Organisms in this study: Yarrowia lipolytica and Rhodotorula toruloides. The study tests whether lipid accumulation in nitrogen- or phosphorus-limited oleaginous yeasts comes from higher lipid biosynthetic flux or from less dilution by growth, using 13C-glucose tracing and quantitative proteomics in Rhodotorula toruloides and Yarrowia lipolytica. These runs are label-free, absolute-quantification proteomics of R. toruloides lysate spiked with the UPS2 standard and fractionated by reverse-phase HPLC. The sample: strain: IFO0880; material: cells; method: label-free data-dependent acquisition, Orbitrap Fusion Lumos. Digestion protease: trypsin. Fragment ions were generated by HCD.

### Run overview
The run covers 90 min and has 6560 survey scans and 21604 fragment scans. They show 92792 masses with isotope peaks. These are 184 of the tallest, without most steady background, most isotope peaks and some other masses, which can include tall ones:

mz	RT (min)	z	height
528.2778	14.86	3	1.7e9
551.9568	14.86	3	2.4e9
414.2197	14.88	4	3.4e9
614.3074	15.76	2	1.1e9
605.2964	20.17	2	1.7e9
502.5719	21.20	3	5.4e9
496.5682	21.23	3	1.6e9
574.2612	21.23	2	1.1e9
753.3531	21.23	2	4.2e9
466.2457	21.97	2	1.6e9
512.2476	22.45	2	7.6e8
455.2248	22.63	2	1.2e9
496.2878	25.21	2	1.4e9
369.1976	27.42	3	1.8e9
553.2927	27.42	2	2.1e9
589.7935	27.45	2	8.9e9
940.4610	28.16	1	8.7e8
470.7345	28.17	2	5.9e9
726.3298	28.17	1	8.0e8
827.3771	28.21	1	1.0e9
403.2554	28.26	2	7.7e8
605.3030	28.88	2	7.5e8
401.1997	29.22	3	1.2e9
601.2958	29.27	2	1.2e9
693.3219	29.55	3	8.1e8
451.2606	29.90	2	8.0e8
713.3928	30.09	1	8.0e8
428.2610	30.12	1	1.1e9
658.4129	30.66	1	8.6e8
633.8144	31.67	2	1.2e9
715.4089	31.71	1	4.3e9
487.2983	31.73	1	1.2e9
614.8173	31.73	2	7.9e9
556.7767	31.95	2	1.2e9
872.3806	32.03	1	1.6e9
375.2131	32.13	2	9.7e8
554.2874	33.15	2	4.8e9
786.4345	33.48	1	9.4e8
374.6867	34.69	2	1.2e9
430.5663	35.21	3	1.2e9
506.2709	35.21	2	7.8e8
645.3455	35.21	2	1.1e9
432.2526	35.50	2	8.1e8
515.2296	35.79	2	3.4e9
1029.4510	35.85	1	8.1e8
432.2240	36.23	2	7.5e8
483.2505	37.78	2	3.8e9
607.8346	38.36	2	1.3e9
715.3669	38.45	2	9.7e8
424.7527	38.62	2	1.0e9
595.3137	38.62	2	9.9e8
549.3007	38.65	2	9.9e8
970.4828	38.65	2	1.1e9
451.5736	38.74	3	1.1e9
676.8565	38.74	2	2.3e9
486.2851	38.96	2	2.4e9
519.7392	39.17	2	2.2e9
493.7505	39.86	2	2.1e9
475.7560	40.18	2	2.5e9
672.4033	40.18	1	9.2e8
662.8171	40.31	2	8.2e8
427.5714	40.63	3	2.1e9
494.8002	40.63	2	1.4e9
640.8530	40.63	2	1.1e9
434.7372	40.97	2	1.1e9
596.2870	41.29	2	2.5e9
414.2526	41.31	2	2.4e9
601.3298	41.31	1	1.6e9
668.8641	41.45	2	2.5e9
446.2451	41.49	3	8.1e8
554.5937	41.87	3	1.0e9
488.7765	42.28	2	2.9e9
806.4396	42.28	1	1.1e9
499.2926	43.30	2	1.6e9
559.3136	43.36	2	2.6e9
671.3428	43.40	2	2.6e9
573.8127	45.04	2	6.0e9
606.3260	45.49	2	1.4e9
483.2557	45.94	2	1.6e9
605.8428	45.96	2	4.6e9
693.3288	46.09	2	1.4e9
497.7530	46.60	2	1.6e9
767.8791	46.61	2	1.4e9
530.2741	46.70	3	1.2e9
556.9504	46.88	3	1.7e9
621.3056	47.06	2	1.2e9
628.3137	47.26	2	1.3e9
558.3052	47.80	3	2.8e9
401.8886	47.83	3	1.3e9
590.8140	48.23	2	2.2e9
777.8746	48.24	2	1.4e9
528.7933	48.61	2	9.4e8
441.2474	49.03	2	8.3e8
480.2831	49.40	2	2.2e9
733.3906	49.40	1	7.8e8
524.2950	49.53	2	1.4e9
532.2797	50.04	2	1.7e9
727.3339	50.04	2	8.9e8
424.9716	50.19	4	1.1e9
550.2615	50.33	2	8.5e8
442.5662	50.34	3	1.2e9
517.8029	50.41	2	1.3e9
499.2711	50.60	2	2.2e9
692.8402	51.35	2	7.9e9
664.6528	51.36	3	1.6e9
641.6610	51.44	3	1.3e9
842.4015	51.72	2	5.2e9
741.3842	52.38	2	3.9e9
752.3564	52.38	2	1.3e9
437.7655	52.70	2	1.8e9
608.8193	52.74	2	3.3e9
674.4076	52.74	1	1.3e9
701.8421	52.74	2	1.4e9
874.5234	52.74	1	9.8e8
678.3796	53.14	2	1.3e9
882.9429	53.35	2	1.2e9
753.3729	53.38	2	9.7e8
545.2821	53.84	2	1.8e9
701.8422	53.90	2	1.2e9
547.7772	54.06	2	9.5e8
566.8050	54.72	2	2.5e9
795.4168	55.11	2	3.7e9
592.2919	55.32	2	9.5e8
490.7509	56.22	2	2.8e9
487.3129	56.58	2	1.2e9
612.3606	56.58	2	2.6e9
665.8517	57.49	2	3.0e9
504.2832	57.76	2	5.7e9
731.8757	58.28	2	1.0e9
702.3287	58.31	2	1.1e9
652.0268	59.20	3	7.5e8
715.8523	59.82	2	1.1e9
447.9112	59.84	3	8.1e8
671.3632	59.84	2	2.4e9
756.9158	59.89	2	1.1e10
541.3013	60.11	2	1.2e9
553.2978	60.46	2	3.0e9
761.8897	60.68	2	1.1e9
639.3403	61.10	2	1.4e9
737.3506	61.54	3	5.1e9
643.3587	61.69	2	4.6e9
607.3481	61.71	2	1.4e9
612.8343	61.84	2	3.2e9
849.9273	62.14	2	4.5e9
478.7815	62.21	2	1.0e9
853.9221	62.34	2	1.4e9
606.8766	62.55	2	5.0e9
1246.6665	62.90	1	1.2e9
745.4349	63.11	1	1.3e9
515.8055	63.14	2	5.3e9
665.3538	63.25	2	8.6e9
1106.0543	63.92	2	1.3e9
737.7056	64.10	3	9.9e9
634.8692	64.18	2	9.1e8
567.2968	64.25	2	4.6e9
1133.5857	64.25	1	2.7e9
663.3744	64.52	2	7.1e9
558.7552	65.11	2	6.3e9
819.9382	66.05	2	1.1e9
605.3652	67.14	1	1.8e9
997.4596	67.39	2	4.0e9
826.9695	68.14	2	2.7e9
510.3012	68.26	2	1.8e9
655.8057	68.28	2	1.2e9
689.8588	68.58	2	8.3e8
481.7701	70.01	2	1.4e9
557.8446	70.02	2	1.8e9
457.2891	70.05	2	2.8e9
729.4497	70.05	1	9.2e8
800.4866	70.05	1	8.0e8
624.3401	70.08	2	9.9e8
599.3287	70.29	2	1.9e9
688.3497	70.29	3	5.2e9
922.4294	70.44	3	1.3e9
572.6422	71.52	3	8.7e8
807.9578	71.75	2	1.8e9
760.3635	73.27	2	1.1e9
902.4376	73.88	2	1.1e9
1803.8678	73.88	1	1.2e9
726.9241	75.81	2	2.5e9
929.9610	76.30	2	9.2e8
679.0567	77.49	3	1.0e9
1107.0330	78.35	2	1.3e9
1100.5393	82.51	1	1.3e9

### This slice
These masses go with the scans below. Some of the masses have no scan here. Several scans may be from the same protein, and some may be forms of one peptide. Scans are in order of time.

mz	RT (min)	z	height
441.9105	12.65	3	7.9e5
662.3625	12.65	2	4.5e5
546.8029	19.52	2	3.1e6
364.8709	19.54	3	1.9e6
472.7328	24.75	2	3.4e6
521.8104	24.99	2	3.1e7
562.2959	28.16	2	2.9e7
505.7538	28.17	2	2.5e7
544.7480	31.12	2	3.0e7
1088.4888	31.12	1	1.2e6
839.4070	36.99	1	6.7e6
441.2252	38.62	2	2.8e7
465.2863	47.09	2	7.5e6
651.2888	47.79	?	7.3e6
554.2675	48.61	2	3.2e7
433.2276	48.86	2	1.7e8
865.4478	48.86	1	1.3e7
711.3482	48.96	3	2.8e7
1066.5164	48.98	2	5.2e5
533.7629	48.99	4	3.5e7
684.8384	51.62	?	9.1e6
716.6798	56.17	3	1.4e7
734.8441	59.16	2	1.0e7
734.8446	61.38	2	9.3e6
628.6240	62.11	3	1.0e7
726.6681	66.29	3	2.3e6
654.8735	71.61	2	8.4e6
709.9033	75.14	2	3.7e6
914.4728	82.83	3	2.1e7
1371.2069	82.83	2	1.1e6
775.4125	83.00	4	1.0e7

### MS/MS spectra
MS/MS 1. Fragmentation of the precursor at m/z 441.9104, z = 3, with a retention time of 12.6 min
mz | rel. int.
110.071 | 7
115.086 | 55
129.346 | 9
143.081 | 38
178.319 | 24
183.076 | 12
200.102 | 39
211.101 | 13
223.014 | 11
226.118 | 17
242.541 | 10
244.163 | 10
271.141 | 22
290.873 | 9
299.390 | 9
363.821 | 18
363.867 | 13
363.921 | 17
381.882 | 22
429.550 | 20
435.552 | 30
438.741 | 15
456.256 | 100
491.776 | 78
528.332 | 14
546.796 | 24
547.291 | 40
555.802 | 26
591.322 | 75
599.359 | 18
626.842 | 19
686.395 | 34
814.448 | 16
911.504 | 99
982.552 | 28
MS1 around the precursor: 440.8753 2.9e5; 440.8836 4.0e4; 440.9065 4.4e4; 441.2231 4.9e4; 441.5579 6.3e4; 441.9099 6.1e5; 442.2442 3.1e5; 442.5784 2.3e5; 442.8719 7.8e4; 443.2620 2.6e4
Match: AAAQAPQSAQRPK (0.99)
Peak labels:
456.26 y8^2
911.50 y8
491.78 y9^2
591.32 y11^2
115.09 a2
547.29 y10-NH3^2
200.10 internal AQ
143.08 b2
686.40 y6
982.55 y9
555.80 y10^2
546.80 y10-H2O^2
271.14 internal AAQ
626.84 y12^2
599.36 y5
226.12 internal PQ
814.45 y7
528.33 y4
244.16 y2

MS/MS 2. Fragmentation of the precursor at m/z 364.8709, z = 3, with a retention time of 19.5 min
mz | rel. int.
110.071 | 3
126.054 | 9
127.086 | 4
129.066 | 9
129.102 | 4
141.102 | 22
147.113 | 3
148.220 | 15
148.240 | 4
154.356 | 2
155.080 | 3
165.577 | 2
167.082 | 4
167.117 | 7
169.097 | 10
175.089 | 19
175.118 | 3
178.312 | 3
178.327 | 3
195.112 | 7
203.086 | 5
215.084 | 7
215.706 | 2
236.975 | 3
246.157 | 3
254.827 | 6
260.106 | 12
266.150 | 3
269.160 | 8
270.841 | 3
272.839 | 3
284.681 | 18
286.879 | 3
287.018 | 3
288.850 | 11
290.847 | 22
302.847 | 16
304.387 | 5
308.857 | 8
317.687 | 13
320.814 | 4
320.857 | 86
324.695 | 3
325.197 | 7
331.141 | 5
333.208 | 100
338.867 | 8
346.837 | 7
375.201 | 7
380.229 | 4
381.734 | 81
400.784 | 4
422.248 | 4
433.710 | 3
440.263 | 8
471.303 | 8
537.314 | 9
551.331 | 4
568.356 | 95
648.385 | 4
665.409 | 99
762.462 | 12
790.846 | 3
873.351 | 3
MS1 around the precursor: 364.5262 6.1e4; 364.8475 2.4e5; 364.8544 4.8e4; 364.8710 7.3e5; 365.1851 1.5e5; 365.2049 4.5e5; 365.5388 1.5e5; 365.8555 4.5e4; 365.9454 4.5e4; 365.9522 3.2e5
Match: GAMAPPPARPK (0.99)
Peak labels:
333.21 y6^2
665.41 y6
568.36 y5
381.73 y7^2
141.10 internal AP-CO
175.09 internal AM-CO
284.68 y5^2
762.46 y7
260.11 b3
169.10 internal AP
129.07 b2
471.30 y4
167.12 internal PP-CO
325.20 internal PAR
195.11 internal PP
203.09 internal AM
331.14 b4
551.33 y5-NH3
648.39 y6-NH3
129.10 y1-H2O
422.25 internal PPAR
324.70 y6-NH3^2
147.11 y1
266.15 internal APP

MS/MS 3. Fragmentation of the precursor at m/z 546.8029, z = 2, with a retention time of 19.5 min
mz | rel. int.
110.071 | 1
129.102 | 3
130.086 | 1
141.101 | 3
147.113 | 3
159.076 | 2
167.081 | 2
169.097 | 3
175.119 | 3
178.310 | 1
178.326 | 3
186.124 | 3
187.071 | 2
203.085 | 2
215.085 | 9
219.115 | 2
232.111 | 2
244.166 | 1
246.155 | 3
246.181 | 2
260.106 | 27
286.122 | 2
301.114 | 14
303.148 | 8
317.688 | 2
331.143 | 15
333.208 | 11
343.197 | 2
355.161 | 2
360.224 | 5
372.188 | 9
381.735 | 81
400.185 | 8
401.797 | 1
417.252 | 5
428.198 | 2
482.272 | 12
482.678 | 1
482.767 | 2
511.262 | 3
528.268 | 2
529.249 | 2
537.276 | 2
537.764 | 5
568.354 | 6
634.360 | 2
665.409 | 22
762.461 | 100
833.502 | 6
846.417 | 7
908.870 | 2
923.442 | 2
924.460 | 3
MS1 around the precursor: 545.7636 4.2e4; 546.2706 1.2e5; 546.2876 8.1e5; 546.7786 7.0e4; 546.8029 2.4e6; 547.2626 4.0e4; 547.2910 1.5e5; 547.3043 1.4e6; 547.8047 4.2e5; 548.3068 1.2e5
Same neutral mass as scan 2, at another charge and at about the same time. The peaks in common include scan 2's b3, b4, y1, y5, y6, y6^2, y7 and y7^2.
Match: GAMAPPPARPK (0.99)
Peak labels:
762.46 y7
381.74 y7^2
260.11 b3
665.41 y6
331.14 b4
333.21 y6^2
303.15 a4
833.50 y8
568.35 y5
417.25 y8^2
141.10 internal AP-CO
129.10 y1-H2O
169.10 internal AP
147.11 y1
428.20 b5
203.09 internal AM
232.11 a3
244.17 y2
130.09 y1-NH3

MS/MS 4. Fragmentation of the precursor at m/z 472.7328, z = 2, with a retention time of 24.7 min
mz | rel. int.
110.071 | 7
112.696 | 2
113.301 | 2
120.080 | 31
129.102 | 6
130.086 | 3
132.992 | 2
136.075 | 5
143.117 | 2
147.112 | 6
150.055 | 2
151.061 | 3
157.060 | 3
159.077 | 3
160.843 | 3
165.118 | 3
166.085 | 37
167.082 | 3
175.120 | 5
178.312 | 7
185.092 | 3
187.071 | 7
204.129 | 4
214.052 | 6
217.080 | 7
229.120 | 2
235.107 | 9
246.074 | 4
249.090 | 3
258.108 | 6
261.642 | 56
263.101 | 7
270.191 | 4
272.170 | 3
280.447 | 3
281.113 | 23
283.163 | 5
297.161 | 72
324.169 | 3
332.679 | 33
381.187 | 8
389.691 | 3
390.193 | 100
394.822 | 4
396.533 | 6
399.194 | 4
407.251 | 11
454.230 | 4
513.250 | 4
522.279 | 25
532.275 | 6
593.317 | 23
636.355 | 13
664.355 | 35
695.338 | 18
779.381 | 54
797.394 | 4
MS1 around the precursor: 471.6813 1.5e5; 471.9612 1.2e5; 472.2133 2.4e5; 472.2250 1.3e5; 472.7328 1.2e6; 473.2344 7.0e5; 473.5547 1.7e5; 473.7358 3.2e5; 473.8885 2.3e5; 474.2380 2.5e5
Match: RIHDAADF (0.99)
Peak labels:
390.19 b7^2
297.16 b5^2
261.64 b4^2
779.38 b7
166.09 y1
664.36 b6
332.68 b6^2
120.08 imm F
522.28 b4
593.32 b5
281.11 y2
636.36 a6
407.25 b3
381.19 b7-H2O^2
187.07 internal DA
263.10 y2-H2O
110.07 imm H
258.11 internal DAA
270.19 b2
159.08 internal DA-CO
324.17 b6-NH3^2

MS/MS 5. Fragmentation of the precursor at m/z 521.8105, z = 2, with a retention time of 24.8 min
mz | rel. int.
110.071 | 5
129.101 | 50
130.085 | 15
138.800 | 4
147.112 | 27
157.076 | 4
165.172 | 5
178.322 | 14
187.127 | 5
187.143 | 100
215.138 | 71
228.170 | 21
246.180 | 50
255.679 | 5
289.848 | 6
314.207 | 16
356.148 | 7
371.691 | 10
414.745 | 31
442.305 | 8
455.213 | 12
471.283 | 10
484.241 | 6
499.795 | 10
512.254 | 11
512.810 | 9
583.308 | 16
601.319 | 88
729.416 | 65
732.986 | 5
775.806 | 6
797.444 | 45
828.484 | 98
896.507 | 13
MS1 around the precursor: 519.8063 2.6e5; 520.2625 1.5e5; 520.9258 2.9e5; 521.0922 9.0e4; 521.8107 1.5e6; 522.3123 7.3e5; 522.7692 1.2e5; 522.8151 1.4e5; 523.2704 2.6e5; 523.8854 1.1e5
Match: TLVKPEEVK (0.99)
Peak labels:
187.14 a2
828.48 y7
601.32 y5
215.14 b2
729.42 y6
246.18 y2
129.10 y1-H2O
797.44 b7
414.75 y7^2
147.11 y1
228.17 y2-H2O
314.21 b3
583.31 y5-H2O
130.09 y1-NH3
896.51 b8
455.21 internal PEEV
471.28 y8^2
512.81 precursor-H2O^2
442.31 b4
356.15 internal PEE
484.24 internal KPEE

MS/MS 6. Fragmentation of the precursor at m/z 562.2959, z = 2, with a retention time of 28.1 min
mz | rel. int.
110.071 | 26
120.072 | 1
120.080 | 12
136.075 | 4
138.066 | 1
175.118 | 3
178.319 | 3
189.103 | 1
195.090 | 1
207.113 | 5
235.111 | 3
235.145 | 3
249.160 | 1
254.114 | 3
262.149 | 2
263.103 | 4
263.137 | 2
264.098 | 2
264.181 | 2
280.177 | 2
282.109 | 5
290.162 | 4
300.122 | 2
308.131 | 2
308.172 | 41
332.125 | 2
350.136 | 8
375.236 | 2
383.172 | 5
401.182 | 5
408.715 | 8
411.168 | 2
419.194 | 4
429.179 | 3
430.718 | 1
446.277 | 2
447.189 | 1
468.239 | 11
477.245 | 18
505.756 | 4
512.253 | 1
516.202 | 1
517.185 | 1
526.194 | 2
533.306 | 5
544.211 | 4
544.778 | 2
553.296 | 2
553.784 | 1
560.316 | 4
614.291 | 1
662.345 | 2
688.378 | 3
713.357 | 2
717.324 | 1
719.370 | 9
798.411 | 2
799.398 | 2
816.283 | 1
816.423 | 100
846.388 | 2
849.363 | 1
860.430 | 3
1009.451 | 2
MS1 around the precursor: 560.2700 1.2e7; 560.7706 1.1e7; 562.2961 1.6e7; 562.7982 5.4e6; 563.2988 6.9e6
Match: LGHPGEGLTSR (0.99)
Peak labels:
816.42 y8
308.17 b3
110.07 imm H
477.25 y9^2
468.24 y9-H2O^2
719.37 y7
408.72 y8^2
533.31 y5
505.76 y10^2
290.16 b3-H2O
175.12 y1
553.30 precursor-H2O^2
280.18 a3
799.40 y8-NH3
262.15 y2
662.35 y6
798.41 y8-H2O
195.09 internal GH
553.78 precursor-NH3^2

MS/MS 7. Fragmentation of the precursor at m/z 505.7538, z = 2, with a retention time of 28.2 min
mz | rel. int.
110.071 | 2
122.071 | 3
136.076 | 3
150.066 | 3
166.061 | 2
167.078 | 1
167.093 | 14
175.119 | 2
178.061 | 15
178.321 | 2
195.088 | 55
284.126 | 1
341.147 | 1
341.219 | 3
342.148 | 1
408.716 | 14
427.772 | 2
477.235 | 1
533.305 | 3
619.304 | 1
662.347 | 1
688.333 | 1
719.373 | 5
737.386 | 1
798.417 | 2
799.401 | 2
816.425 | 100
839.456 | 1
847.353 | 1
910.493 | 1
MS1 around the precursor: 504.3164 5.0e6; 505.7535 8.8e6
Against scan 6, this peptide measures about 113.08 Da lighter. The two peak together, so the shorter may have broken off the longer in the ion source. The peaks in common include scan 6's y1, y5, y6, y7, y8 and y8^2. Shifted by that mass: scan 6's b3 to 195.09 (b2 here).
Match: GHPGEGLTSR (0.99)
Peak labels:
816.43 y8
195.09 b2
167.09 a2
408.72 y8^2
719.37 y7
533.31 y5
175.12 y1
110.07 imm H
798.42 y8-H2O
799.40 y8-NH3
662.35 y6
284.13 internal PGE
341.15 internal PGEG

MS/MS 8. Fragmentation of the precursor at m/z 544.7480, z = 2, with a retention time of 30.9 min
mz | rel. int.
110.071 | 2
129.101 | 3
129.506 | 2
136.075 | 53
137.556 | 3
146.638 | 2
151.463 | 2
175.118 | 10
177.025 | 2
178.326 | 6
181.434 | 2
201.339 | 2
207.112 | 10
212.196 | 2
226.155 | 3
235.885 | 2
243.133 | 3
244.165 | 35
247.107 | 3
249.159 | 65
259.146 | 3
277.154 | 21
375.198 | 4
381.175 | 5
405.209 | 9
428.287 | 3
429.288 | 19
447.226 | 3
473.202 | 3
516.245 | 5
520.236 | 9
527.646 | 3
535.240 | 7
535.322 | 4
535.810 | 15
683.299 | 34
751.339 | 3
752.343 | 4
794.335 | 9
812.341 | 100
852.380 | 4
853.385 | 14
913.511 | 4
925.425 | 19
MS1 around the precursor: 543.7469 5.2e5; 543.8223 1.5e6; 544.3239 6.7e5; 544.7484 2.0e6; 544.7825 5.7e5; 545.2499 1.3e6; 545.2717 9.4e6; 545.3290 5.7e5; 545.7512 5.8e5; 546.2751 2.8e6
Match: YLEYDTER (0.99)
Peak labels:
812.34 y6
249.16 a2
136.08 imm Y
683.30 y5
277.15 b2
925.43 y7
175.12 y1
405.21 y3
520.24 y4
794.34 y6-H2O
243.13 internal LE
259.15 b2-H2O

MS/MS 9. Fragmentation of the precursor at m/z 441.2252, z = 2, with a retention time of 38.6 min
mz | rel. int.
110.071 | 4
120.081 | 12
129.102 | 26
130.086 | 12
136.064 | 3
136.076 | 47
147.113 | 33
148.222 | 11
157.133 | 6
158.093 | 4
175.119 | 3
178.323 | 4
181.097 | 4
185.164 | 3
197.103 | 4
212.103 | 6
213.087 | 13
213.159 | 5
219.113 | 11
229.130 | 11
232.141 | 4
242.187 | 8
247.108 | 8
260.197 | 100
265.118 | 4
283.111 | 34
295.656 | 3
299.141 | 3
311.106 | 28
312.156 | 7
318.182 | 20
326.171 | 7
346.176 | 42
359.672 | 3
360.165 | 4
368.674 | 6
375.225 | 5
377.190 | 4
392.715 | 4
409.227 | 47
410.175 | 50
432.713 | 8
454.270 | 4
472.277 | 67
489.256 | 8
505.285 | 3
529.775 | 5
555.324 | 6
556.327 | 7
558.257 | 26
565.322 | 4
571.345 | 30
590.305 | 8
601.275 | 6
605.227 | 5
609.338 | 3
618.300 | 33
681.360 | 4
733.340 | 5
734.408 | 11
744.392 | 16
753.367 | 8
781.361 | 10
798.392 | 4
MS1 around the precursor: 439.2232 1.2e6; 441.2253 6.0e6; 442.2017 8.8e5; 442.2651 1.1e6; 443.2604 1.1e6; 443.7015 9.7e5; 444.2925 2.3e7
Match: M(+15.99)YVPDIK (0.99)
Peak labels:
260.20 y2
472.28 y4
410.18 b3
409.23 precursor-CH4SO^2
136.08 imm Y
346.18 b3-CH4SO
283.11 a2
147.11 y1
571.35 y5
311.11 b2
558.26 b5-CH4SO
129.10 y1-H2O
213.09 internal PD
130.09 y1-NH3
734.41 y6
247.11 b2-CH4SO
242.19 y2-H2O
432.71 precursor-NH3^2
326.17 internal PDI
312.16 internal VPD
375.23 y3
454.27 y4-H2O

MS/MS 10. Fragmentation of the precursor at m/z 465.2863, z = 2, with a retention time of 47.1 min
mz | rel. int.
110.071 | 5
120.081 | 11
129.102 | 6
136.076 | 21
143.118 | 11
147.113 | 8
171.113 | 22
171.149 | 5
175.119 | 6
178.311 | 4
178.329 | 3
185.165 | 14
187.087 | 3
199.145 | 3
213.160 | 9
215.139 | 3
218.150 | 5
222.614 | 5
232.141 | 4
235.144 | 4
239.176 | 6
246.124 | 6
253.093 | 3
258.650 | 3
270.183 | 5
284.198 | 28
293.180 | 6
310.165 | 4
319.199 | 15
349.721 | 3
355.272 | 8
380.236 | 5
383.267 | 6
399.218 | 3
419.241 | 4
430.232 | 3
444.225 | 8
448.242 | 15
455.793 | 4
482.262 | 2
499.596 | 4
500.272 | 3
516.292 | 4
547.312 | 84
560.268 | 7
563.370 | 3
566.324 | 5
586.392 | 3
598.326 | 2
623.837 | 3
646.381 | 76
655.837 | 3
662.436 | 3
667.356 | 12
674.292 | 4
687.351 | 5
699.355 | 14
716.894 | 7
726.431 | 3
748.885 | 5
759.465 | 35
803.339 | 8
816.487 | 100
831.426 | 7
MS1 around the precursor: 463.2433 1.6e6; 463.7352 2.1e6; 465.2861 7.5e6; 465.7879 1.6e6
Match: LGLVVETAK (0.99)
Peak labels:
816.49 y8
547.31 y5
646.38 y6
759.47 y7
284.20 b3
171.11 b2
319.20 y3
448.24 y4
185.17 internal LV-CO
143.12 a2
213.16 internal LV
147.11 y1
355.27 a4
129.10 y1-H2O
383.27 b4
171.15 internal VV-CO
270.18 internal GLV
380.24 y7^2
218.15 y2
430.23 y4-H2O
199.15 internal VV

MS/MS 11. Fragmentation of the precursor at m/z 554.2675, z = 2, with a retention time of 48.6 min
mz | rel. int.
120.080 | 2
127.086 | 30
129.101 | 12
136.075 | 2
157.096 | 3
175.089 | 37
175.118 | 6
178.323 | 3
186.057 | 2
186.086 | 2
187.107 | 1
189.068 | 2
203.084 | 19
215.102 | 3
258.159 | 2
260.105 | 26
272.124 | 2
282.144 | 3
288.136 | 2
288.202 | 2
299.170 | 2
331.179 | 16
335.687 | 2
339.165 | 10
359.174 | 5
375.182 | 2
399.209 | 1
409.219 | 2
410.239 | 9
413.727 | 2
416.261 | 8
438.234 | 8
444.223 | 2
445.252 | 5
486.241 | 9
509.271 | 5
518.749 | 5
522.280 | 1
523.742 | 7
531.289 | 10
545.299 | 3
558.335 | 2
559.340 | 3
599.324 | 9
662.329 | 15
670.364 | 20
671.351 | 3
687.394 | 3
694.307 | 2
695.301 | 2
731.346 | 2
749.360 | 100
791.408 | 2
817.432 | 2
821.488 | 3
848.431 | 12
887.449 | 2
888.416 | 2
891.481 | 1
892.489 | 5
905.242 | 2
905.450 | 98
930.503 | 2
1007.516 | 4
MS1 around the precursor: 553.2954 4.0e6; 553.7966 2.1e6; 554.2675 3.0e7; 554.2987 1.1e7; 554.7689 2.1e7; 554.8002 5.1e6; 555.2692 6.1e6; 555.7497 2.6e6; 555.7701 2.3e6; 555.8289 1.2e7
Match: AMGVSMDQLR (0.99)
Peak labels:
749.36 y6
905.45 y8
175.09 a2
260.11 b3
203.08 b2
331.18 a4
662.33 y5
129.10 internal GV-CO
848.43 y7
531.29 y4
416.26 y3
175.12 y1
359.17 b4
518.75 y9^2
157.10 internal GV
375.18 y6^2
189.07 internal MG
731.35 y6-H2O
887.45 y8-H2O
288.14 internal MGV
444.22 y8-H2O^2
888.42 y8-NH3
288.20 y2
187.11 internal VS

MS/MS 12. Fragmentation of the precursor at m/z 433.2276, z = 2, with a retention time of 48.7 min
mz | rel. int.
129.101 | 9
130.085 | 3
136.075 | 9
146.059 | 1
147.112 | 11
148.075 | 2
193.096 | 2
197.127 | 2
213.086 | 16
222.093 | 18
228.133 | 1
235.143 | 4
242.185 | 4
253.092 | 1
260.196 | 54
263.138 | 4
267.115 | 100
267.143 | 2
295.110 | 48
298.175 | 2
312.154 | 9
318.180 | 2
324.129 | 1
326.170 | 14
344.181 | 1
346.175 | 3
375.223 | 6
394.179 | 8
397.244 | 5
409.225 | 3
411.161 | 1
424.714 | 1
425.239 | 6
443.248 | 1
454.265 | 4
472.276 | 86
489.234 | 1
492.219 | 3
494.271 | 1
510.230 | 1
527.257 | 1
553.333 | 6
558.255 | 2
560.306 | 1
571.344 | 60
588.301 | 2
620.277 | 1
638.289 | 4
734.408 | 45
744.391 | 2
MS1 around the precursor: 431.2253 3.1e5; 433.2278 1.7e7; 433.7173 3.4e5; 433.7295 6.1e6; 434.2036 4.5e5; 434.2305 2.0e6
Against scan 9, the neutral mass is about 16.00 Da lighter. The peaks in common include scan 9's y1, y2, y3, y4, y5 and y6. Shifted by that mass: that scan's b2 to 295.11, b3 to 394.18.
Match: MYVPDIK (0.99)
Peak labels:
267.12 a2
472.28 y4
571.34 y5
260.20 y2
295.11 b2
734.41 y6
213.09 internal PD
326.17 internal PDI
147.11 y1
312.15 internal VPD
136.08 imm Y
129.10 y1-H2O
394.18 b3
553.33 y5-H2O
375.22 y3
425.24 internal VPDI
242.19 y2-H2O
235.14 internal YV-CO
263.14 internal YV
454.27 y4-H2O
130.09 y1-NH3
197.13 internal VP
424.71 precursor-NH3^2

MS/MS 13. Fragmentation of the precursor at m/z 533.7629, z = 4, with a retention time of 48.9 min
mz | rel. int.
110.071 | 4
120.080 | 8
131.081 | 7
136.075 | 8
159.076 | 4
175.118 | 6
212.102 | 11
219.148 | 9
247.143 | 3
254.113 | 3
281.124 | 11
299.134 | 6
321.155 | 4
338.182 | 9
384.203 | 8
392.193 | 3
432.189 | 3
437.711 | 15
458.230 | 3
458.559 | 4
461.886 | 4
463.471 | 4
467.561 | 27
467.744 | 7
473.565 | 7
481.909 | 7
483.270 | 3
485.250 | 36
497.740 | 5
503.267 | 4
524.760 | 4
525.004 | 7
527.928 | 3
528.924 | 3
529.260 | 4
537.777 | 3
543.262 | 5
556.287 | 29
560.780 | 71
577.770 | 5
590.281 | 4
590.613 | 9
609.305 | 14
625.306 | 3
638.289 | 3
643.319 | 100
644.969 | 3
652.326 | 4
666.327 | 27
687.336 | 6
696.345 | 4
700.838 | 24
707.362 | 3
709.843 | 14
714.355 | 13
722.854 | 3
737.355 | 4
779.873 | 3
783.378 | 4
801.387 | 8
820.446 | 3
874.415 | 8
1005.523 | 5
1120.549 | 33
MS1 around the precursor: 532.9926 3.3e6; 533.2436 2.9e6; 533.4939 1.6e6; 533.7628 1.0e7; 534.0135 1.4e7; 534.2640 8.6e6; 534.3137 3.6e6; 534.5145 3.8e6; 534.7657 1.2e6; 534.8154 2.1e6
Match: FVHVSHLNADPNSASAFYR (0.99)
Peak labels:
643.32 y5
560.78 b10^2
485.25 y3
1120.55 b10
556.29 y4
666.33 b12^2
700.84 b13-H2O^2
609.31 b11^2
709.84 b13^2
714.36 y6
212.10 internal PN
281.12 internal PNS-H2O
219.15 a2
338.18 y2
120.08 imm F
136.08 imm Y
801.39 y7
384.20 b3
473.57 b13^3
467.74 b8^2
131.08 internal SA-CO
175.12 y1
299.13 internal PNS
1005.52 b9
497.74 y9-H2O^2
159.08 internal SA
783.38 y7-H2O
503.27 b9^2
110.07 imm H
696.35 y6-H2O
529.26 precursor-H2O^4
321.16 y2-NH3
707.36 b6
483.27 b4
247.14 b2
625.31 y5-H2O
820.45 b7
392.19 y7-H2O^2
779.87 b15-H2O^2

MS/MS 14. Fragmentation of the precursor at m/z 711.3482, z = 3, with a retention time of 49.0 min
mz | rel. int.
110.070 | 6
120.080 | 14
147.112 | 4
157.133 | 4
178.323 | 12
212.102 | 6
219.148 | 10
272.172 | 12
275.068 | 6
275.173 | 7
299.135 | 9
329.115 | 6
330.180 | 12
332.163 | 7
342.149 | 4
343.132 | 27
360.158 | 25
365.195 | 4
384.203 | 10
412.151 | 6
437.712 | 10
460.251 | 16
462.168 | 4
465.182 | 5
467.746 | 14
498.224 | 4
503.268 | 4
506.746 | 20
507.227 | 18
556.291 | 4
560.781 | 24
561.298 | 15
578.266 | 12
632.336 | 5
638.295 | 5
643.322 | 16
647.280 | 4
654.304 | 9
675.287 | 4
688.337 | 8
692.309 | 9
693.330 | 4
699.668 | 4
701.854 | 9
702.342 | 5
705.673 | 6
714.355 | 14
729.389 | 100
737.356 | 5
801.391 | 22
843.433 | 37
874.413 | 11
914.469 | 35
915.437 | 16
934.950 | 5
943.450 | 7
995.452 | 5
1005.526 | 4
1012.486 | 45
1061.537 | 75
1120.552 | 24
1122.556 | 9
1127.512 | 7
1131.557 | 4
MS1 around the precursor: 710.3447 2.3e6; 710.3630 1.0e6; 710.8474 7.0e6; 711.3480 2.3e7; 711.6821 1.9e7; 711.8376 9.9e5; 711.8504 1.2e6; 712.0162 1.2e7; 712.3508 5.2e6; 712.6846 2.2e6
The same neutral mass as scan 13, at another charge and at about the same time. The peaks in common include scan 13's b9, b9^2, b10, b10^2, y4, y5, y6 and y7.
Match: FVHVSHLNADPNSASAFYR (0.99)
Peak labels:
1012.49 y9
1120.55 b10
560.78 b10^2
801.39 y7
506.75 y9^2
915.44 y8
643.32 y5
120.08 imm F
714.36 y6
467.75 b8^2
219.15 a2
384.20 b3
299.14 internal PNS
943.45 y17^2
1127.51 y10
110.07 imm H
705.67 precursor-NH3^3
995.45 y9-NH3
503.27 b9^2
1005.53 b9
365.20 internal HLN
556.29 y4

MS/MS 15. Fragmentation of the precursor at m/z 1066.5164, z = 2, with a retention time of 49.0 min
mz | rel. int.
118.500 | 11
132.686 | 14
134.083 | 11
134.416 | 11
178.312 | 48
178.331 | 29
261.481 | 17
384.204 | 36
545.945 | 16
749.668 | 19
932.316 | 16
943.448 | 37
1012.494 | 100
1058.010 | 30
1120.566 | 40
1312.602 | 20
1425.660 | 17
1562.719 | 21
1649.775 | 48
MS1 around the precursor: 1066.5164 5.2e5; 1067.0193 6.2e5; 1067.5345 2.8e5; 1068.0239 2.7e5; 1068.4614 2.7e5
The same neutral mass as scan 14, at another charge and at about the same time. The peaks in common include that scan's b3, b10, y9 and y17^2.
Match: FVHVSHLNADPNSASAFYR (0.90)
Peak labels:
1012.49 y9
1649.78 y15
1120.57 b10
943.45 y17^2
384.20 b3
1058.01 precursor-NH3^2
1562.72 y14
1312.60 y12
1425.66 y13

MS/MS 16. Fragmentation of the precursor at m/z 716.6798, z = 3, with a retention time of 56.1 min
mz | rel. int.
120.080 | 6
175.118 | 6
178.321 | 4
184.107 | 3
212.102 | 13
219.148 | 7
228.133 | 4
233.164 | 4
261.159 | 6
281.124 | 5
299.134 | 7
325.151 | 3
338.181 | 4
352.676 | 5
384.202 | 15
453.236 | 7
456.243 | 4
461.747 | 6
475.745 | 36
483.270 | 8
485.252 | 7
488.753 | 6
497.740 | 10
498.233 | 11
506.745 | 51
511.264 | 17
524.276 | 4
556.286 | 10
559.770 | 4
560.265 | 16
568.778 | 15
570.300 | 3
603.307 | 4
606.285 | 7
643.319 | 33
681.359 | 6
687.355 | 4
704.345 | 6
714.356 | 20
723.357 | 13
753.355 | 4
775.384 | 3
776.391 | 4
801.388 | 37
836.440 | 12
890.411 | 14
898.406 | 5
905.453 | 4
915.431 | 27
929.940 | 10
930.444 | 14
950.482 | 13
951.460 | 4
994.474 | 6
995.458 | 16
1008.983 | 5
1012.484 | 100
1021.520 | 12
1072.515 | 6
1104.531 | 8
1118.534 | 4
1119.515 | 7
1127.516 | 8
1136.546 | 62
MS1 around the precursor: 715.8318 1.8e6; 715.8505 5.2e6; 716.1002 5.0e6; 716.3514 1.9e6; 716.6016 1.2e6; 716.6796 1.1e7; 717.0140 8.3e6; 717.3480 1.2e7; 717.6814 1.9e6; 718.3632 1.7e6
Relative to scan 14, this peptide measures about 15.99 Da heavier. Shared peaks include that scan's y4, y5, y6, y7, y8, y9, y9^2 and y10. Shifted by that mass, divided by the ion's charge: scan 14's b8^2 to 475.75, b9 to 1021.52, b9^2 to 511.26, b10 to 1136.55, b10^2 to 568.78.
Match: FVHVSH(+15.99)LNADPNSASAFYR (0.90)
Peak labels:
1012.48 y9
1136.55 b10
506.75 y9^2
801.39 y7
475.75 b8^2
643.32 y5
915.43 y8
714.36 y6
511.26 b9^2
995.46 y9-NH3
560.27 b10-NH3^2
384.20 b3
568.78 b10^2
212.10 internal PN
723.36 b6
950.48 b8
1021.52 b9
836.44 b7
498.23 y9-NH3^2
497.74 y9-H2O^2
556.29 y4
1127.52 y10
483.27 b4
219.15 a2
299.13 internal PNS
485.25 y3
1119.52 b10-NH3
120.08 imm F
994.47 y9-H2O
175.12 y1
898.41 y8-NH3
281.12 internal PNS-H2O
559.77 b10-H2O^2
228.13 internal LN
338.18 y2
1118.53 b10-H2O
753.36 b14^2
184.11 internal PN-CO
570.30 b5

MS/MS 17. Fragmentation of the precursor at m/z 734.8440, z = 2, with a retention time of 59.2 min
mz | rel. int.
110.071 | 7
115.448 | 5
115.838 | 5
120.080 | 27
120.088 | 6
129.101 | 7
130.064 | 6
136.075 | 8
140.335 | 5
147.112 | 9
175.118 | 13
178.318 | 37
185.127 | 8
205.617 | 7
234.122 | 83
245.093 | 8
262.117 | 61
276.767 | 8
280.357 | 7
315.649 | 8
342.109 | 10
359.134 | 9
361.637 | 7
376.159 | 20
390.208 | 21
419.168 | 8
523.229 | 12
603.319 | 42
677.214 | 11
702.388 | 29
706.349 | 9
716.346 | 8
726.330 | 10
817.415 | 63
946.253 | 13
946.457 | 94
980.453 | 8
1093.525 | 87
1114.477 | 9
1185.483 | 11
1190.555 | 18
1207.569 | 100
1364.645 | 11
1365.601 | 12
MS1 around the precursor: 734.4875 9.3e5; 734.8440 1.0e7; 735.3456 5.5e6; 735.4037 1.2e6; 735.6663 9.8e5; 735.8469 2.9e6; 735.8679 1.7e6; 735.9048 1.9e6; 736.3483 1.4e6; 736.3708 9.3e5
Match: NFNFQ(+0.98)DVNVSGAR (0.99)
Peak labels:
1207.57 y11
946.46 y9
1093.53 y10
234.12 a2
817.42 y8
262.12 b2
603.32 y6
702.39 y7
120.08 imm F
390.21 y4
376.16 b3
175.12 y1
523.23 b4
726.33 precursor-NH3^2
359.13 b3-NH3
245.09 b2-NH3

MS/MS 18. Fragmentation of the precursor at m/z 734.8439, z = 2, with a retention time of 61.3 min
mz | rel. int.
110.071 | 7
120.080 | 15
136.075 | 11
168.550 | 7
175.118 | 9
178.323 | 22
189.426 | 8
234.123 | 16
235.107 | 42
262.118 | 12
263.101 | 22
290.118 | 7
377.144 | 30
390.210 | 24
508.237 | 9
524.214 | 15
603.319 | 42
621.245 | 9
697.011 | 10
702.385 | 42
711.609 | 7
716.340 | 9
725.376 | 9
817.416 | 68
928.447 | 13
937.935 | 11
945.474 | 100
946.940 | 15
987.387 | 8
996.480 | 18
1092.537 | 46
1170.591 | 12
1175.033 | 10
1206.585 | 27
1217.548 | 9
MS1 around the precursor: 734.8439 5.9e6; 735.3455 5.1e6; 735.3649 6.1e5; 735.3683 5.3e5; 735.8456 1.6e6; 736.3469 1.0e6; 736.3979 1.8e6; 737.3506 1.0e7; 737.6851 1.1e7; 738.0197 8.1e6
The same precursor as scan 17, but 2 min later. A modification may sit on another residue here, which would move the fragments between the two sites. The peaks in common include scan 17's y1, y4, y6, y7 and y8.
Match: N(+0.98)FNFQDVNVSGAR (0.98)
Peak labels:
945.47 y9
817.42 y8
1092.54 y10
702.39 y7
603.32 y6
235.11 a2
377.14 b3
1206.59 y11
390.21 y4
263.10 b2
234.12 internal FN-CO
524.21 b4
120.08 imm F
928.45 y9-NH3
262.12 internal FN
175.12 y1

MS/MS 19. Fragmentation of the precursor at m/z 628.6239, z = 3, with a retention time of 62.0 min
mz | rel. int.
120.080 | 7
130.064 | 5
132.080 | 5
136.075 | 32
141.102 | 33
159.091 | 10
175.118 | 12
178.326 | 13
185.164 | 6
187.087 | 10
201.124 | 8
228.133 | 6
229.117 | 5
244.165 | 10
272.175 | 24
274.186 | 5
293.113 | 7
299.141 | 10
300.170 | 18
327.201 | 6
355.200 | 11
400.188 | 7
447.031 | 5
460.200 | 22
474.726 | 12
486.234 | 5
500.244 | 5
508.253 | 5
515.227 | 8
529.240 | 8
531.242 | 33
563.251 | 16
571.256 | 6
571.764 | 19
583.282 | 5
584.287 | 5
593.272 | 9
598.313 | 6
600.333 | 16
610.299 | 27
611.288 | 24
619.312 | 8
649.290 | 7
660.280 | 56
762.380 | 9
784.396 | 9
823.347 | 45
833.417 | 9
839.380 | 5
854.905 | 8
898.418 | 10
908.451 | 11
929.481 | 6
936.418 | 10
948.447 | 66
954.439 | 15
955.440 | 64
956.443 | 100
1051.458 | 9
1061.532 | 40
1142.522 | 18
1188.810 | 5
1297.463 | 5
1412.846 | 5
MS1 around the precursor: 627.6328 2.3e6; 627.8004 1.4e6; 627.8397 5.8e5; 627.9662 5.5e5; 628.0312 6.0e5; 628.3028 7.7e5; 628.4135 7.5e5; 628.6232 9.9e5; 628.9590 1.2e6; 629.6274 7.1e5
Match: AYREELADLYEAGC(+125.05)R (0.99)
Peak labels:
948.45 b8
660.28 y5
823.35 y6
1061.53 b9
531.24 y4
136.08 imm Y
460.20 y3
175.12 y1
474.73 b8^2
936.42 y7
833.42 b7
1051.46 y8
762.38 b6
649.29 b5

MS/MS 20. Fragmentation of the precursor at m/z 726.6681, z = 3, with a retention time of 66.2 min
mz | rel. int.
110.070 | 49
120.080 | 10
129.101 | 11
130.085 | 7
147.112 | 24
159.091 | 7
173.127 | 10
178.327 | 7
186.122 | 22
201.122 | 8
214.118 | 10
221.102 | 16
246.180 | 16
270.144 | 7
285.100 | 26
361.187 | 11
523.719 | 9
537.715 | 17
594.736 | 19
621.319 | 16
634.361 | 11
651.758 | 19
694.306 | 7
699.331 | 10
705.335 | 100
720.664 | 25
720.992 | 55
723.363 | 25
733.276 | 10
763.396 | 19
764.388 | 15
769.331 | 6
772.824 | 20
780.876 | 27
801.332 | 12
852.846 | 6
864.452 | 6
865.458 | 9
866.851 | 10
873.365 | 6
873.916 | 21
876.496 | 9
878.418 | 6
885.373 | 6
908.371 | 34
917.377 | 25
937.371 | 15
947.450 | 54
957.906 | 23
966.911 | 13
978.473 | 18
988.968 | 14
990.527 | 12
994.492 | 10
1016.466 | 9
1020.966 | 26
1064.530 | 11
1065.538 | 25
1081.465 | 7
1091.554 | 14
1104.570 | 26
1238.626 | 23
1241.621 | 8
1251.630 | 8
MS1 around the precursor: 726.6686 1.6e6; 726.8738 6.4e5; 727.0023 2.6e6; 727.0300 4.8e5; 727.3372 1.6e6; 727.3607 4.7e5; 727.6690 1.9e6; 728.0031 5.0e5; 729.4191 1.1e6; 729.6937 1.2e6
Match: HM(+15.99)FWDGFHNNLEGMTVVK (0.99)
Peak labels:
705.34 precursor-CH4SO^3
720.99 precursor-NH3^3
947.45 y16^2
110.07 imm H
908.37 b15-H2O^2
780.88 y14^2
1104.57 y10
285.10 b2
1020.97 y17^2
917.38 b15^2
720.66 precursor-H2O^3
723.36 y13^2
147.11 y1
957.91 b16-H2O^2
873.92 y15^2
772.82 b12^2
594.74 b9^2
651.76 b10^2
763.40 y7
537.72 b8^2
221.10 b2-CH4SO
246.18 y2
621.32 y11^2
937.37 b7
988.97 y17-CH4SO^2
966.91 b16^2
990.53 y9
801.33 b13^2
129.10 y1-H2O
634.36 y6
120.08 imm F
733.28 b5
173.13 y3^2
866.85 b14^2
201.12 internal TV
1241.62 y11
159.09 imm W
130.09 y1-NH3
873.37 b7-CH4SO

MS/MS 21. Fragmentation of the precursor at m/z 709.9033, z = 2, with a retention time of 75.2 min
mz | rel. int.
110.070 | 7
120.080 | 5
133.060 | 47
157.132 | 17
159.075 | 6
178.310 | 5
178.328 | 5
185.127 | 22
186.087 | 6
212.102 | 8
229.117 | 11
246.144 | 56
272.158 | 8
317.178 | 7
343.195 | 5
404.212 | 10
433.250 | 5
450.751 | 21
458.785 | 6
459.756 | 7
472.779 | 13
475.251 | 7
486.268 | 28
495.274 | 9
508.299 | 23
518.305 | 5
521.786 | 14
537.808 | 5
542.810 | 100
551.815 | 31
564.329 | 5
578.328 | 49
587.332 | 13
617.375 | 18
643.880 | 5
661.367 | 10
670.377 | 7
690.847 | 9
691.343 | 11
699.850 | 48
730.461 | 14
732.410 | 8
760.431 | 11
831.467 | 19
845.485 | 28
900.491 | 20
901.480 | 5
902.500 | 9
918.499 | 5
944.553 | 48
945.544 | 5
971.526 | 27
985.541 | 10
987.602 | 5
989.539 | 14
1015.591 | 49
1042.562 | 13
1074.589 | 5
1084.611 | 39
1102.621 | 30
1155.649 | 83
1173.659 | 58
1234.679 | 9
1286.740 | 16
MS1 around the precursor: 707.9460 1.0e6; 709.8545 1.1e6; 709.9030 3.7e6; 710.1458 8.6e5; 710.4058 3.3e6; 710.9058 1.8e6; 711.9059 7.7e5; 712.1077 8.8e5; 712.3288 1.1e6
Match: IAPVHVLDVASALN (0.99)
Peak labels:
542.81 b11-H2O^2
1155.65 b12-H2O
1173.66 b12
246.14 y2
578.33 b12-H2O^2
1015.59 b10
944.55 b9
133.06 y1
1084.61 b11-H2O
551.82 b11^2
1102.62 b11
845.49 b8
508.30 b10^2
185.13 b2
617.38 b6
157.13 a2
1286.74 b13
730.46 b7
587.33 b12^2
472.78 b9^2
229.12 y2-NH3
661.37 internal PVHVLD
404.21 y4
1234.68 y12
272.16 internal SAL
110.07 imm H
317.18 y3
475.25 y5
159.08 internal AS
343.20 internal ASAL
643.88 b13^2
518.31 b5

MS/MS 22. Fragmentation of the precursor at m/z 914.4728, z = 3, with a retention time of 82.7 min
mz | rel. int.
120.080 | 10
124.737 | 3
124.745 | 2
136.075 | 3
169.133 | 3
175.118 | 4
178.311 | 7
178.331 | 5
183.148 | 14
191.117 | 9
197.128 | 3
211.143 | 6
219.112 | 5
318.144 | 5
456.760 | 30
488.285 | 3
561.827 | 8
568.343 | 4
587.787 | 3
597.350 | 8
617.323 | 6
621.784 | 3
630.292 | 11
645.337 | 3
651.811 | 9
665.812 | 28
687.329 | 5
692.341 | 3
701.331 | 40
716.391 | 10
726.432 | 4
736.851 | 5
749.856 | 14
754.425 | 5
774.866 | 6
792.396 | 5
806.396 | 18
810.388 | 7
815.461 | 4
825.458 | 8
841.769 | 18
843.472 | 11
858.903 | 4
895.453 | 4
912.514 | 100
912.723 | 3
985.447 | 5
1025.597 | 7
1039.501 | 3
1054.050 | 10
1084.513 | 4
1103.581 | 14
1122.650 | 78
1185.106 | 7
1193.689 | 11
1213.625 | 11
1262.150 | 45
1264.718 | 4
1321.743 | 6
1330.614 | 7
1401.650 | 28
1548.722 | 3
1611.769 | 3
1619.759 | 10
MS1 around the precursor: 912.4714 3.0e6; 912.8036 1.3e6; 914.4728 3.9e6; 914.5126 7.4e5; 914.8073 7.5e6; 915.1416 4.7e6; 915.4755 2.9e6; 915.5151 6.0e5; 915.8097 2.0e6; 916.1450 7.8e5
Match: FAPGYVNLNHGSYGAAPIPVVEALER (0.99)
Peak labels:
912.51 y8
1122.65 y10
1262.15 y24^2
456.76 y8^2
841.77 y24^3
1103.58 y21^2
183.15 internal PI-CO
1193.69 y11
1213.63 y23^2
1619.76 b16
1054.05 y20^2
120.08 imm F
716.39 y6
191.12 a2
561.83 y10^2
597.35 y11^2
1025.60 y9
810.39 b16^2
1185.11 y22^2
617.32 y5
211.14 internal PI
1321.74 y13
774.87 b15^2
219.11 b2
318.14 internal PGY
175.12 y1
1264.72 y12
858.90 b17^2
815.46 y7
169.13 internal PV-CO
136.08 imm Y
488.29 y4
197.13 internal PV
1548.72 b15

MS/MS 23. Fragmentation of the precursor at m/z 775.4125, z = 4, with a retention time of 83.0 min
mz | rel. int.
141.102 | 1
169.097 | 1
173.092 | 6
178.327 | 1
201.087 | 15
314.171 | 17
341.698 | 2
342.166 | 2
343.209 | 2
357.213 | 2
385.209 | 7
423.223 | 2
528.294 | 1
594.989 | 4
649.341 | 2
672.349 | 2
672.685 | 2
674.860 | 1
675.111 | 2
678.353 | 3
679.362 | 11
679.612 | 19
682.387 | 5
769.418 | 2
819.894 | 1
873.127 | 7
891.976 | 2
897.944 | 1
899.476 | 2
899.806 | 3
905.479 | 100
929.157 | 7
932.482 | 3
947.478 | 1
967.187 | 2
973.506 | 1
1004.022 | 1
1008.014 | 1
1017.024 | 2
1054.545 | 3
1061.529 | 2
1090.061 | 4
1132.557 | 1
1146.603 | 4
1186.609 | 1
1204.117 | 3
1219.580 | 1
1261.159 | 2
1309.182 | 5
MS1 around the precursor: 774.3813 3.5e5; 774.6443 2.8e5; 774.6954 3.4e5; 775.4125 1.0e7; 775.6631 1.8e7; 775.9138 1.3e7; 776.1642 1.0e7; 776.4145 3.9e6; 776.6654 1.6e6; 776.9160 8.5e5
Match: AELAPPIDLATLVRPAHNSAEYSPLEAPR (0.99)
Peak labels:
905.48 y25^3
314.17 b3
201.09 b2
929.16 y26^3
873.13 y24^3
385.21 b4
173.09 a2
1309.18 y24^2
682.39 y6
1090.06 y20^2
1146.60 y21^2
1054.55 y19^2
932.48 y8
1204.12 y22^2
341.70 y6^2
357.21 a4
769.42 y7
423.22 internal PPID
1061.53 y9
343.21 y3
947.48 y17^2
897.94 y16^2
141.10 internal AP-CO
1132.56 y10
819.89 y15^2
1004.02 y18^2
169.10 internal AP
1219.58 y11

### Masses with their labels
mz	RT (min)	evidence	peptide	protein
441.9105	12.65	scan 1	AAAQAPQSAQRPK	Uncharacterized protein (A0A0K3CDK7)
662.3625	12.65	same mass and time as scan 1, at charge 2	AAAQAPQSAQRPK	Uncharacterized protein (A0A0K3CDK7)
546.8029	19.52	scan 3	GAMAPPPARPK	Uncharacterized protein (A0A0K3CDK7)
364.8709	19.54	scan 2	GAMAPPPARPK	Uncharacterized protein (A0A0K3CDK7)
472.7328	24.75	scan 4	RIHDAADF	UROD/MetE-like protein (A0A2T0AD11)
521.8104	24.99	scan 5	TLVKPEEVK	UROD/MetE-like protein (A0A2T0AD11)
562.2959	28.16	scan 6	LGHPGEGLTSR	Pyridoxal phosphate-dependent transferase (A0A0K3CPL2)
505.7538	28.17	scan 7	GHPGEGLTSR	Pyridoxal phosphate-dependent transferase (A0A0K3CPL2)
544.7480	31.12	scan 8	YLEYDTER	UROD/MetE-like protein (A0A2T0AD11)
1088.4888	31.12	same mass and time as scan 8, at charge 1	YLEYDTER	UROD/MetE-like protein (A0A2T0AD11)
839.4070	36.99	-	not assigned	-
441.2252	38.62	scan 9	M(+15.99)YVPDIK	UROD/MetE-like protein (A0A2T0AD11)
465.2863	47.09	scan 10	LGLVVETAK	UROD/MetE-like protein (A0A2T0AD11)
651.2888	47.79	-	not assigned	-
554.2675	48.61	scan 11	AMGVSMDQLR	Uncharacterized protein (A0A0K3CDK7)
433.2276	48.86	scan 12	MYVPDIK	UROD/MetE-like protein (A0A2T0AD11)
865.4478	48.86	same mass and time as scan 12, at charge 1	MYVPDIK	UROD/MetE-like protein (A0A2T0AD11)
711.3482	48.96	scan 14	FVHVSHLNADPNSASAFYR	RHTO0S07e03070g1_1 (A0A061B724)
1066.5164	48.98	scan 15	FVHVSHLNADPNSASAFYR	RHTO0S07e03070g1_1 (A0A061B724)
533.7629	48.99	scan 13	FVHVSHLNADPNSASAFYR	RHTO0S07e03070g1_1 (A0A061B724)
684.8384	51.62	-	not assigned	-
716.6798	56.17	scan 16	FVHVSH(+15.99)LNADPNSASAFYR	RHTO0S07e03070g1_1 (A0A061B724)
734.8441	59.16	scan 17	NFNFQ(+0.98)DVNVSGAR	RHTO0S07e03070g1_1 (A0A061B724)
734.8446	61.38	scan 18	N(+0.98)FNFQDVNVSGAR	RHTO0S07e03070g1_1 (A0A061B724)
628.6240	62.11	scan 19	AYREELADLYEAGC(+125.05)R	UROD/MetE-like protein (A0A2T0AD11)
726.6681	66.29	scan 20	HM(+15.99)FWDGFHNNLEGMTVVK	UROD/MetE-like protein (A0A2T0AD11)
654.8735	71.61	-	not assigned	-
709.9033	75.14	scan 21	IAPVHVLDVASALN	RHTO0S07e03070g1_1 (A0A061B724)
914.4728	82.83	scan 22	FAPGYVNLNHGSYGAAPIPVVEALER	Pyridoxal phosphate-dependent transferase (A0A0K3CPL2)
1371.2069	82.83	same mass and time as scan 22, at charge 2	FAPGYVNLNHGSYGAAPIPVVEALER	Pyridoxal phosphate-dependent transferase (A0A0K3CPL2)
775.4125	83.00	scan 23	AELAPPIDLATLVRPAHNSAEYSPLEAPR	Uncharacterized protein (A0A0K3CDK7)

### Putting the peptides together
- Scans 1, 2, 3, 11 and 23: 4 peptides of Uncharacterized protein (FGENESH: predicted gene_5.404, A0A0K3CDK7). These scans cover residues 79-107, 582-604 and 921-931 of its 1115 residues.
- Scans 4, 5, 8, 9, 10, 12, 19 and 20: 7 peptides of UROD/MetE-like protein (AAT19DRAFT_12920, A0A2T0AD11). These scans cover residues 71-88, 97-103, 139-147, 186-200, 289-296, 333-340 and 382-390 of its 396 residues.
- Scans 6, 7 and 22: 3 peptides of Pyridoxal phosphate-dependent transferase (FGENESH: predicted gene_15.60, A0A0K3CPL2). These scans cover residues 23-33 and 226-251 of its 655 residues.
- Scans 13, 14, 15, 16, 17, 18 and 21: 3 peptides of RHTO0S07e03070g1_1 (FGENESH: predicted gene_7.72, A0A061B724). These scans cover residues 138-150, 164-182 and 234-247 of its 379 residues.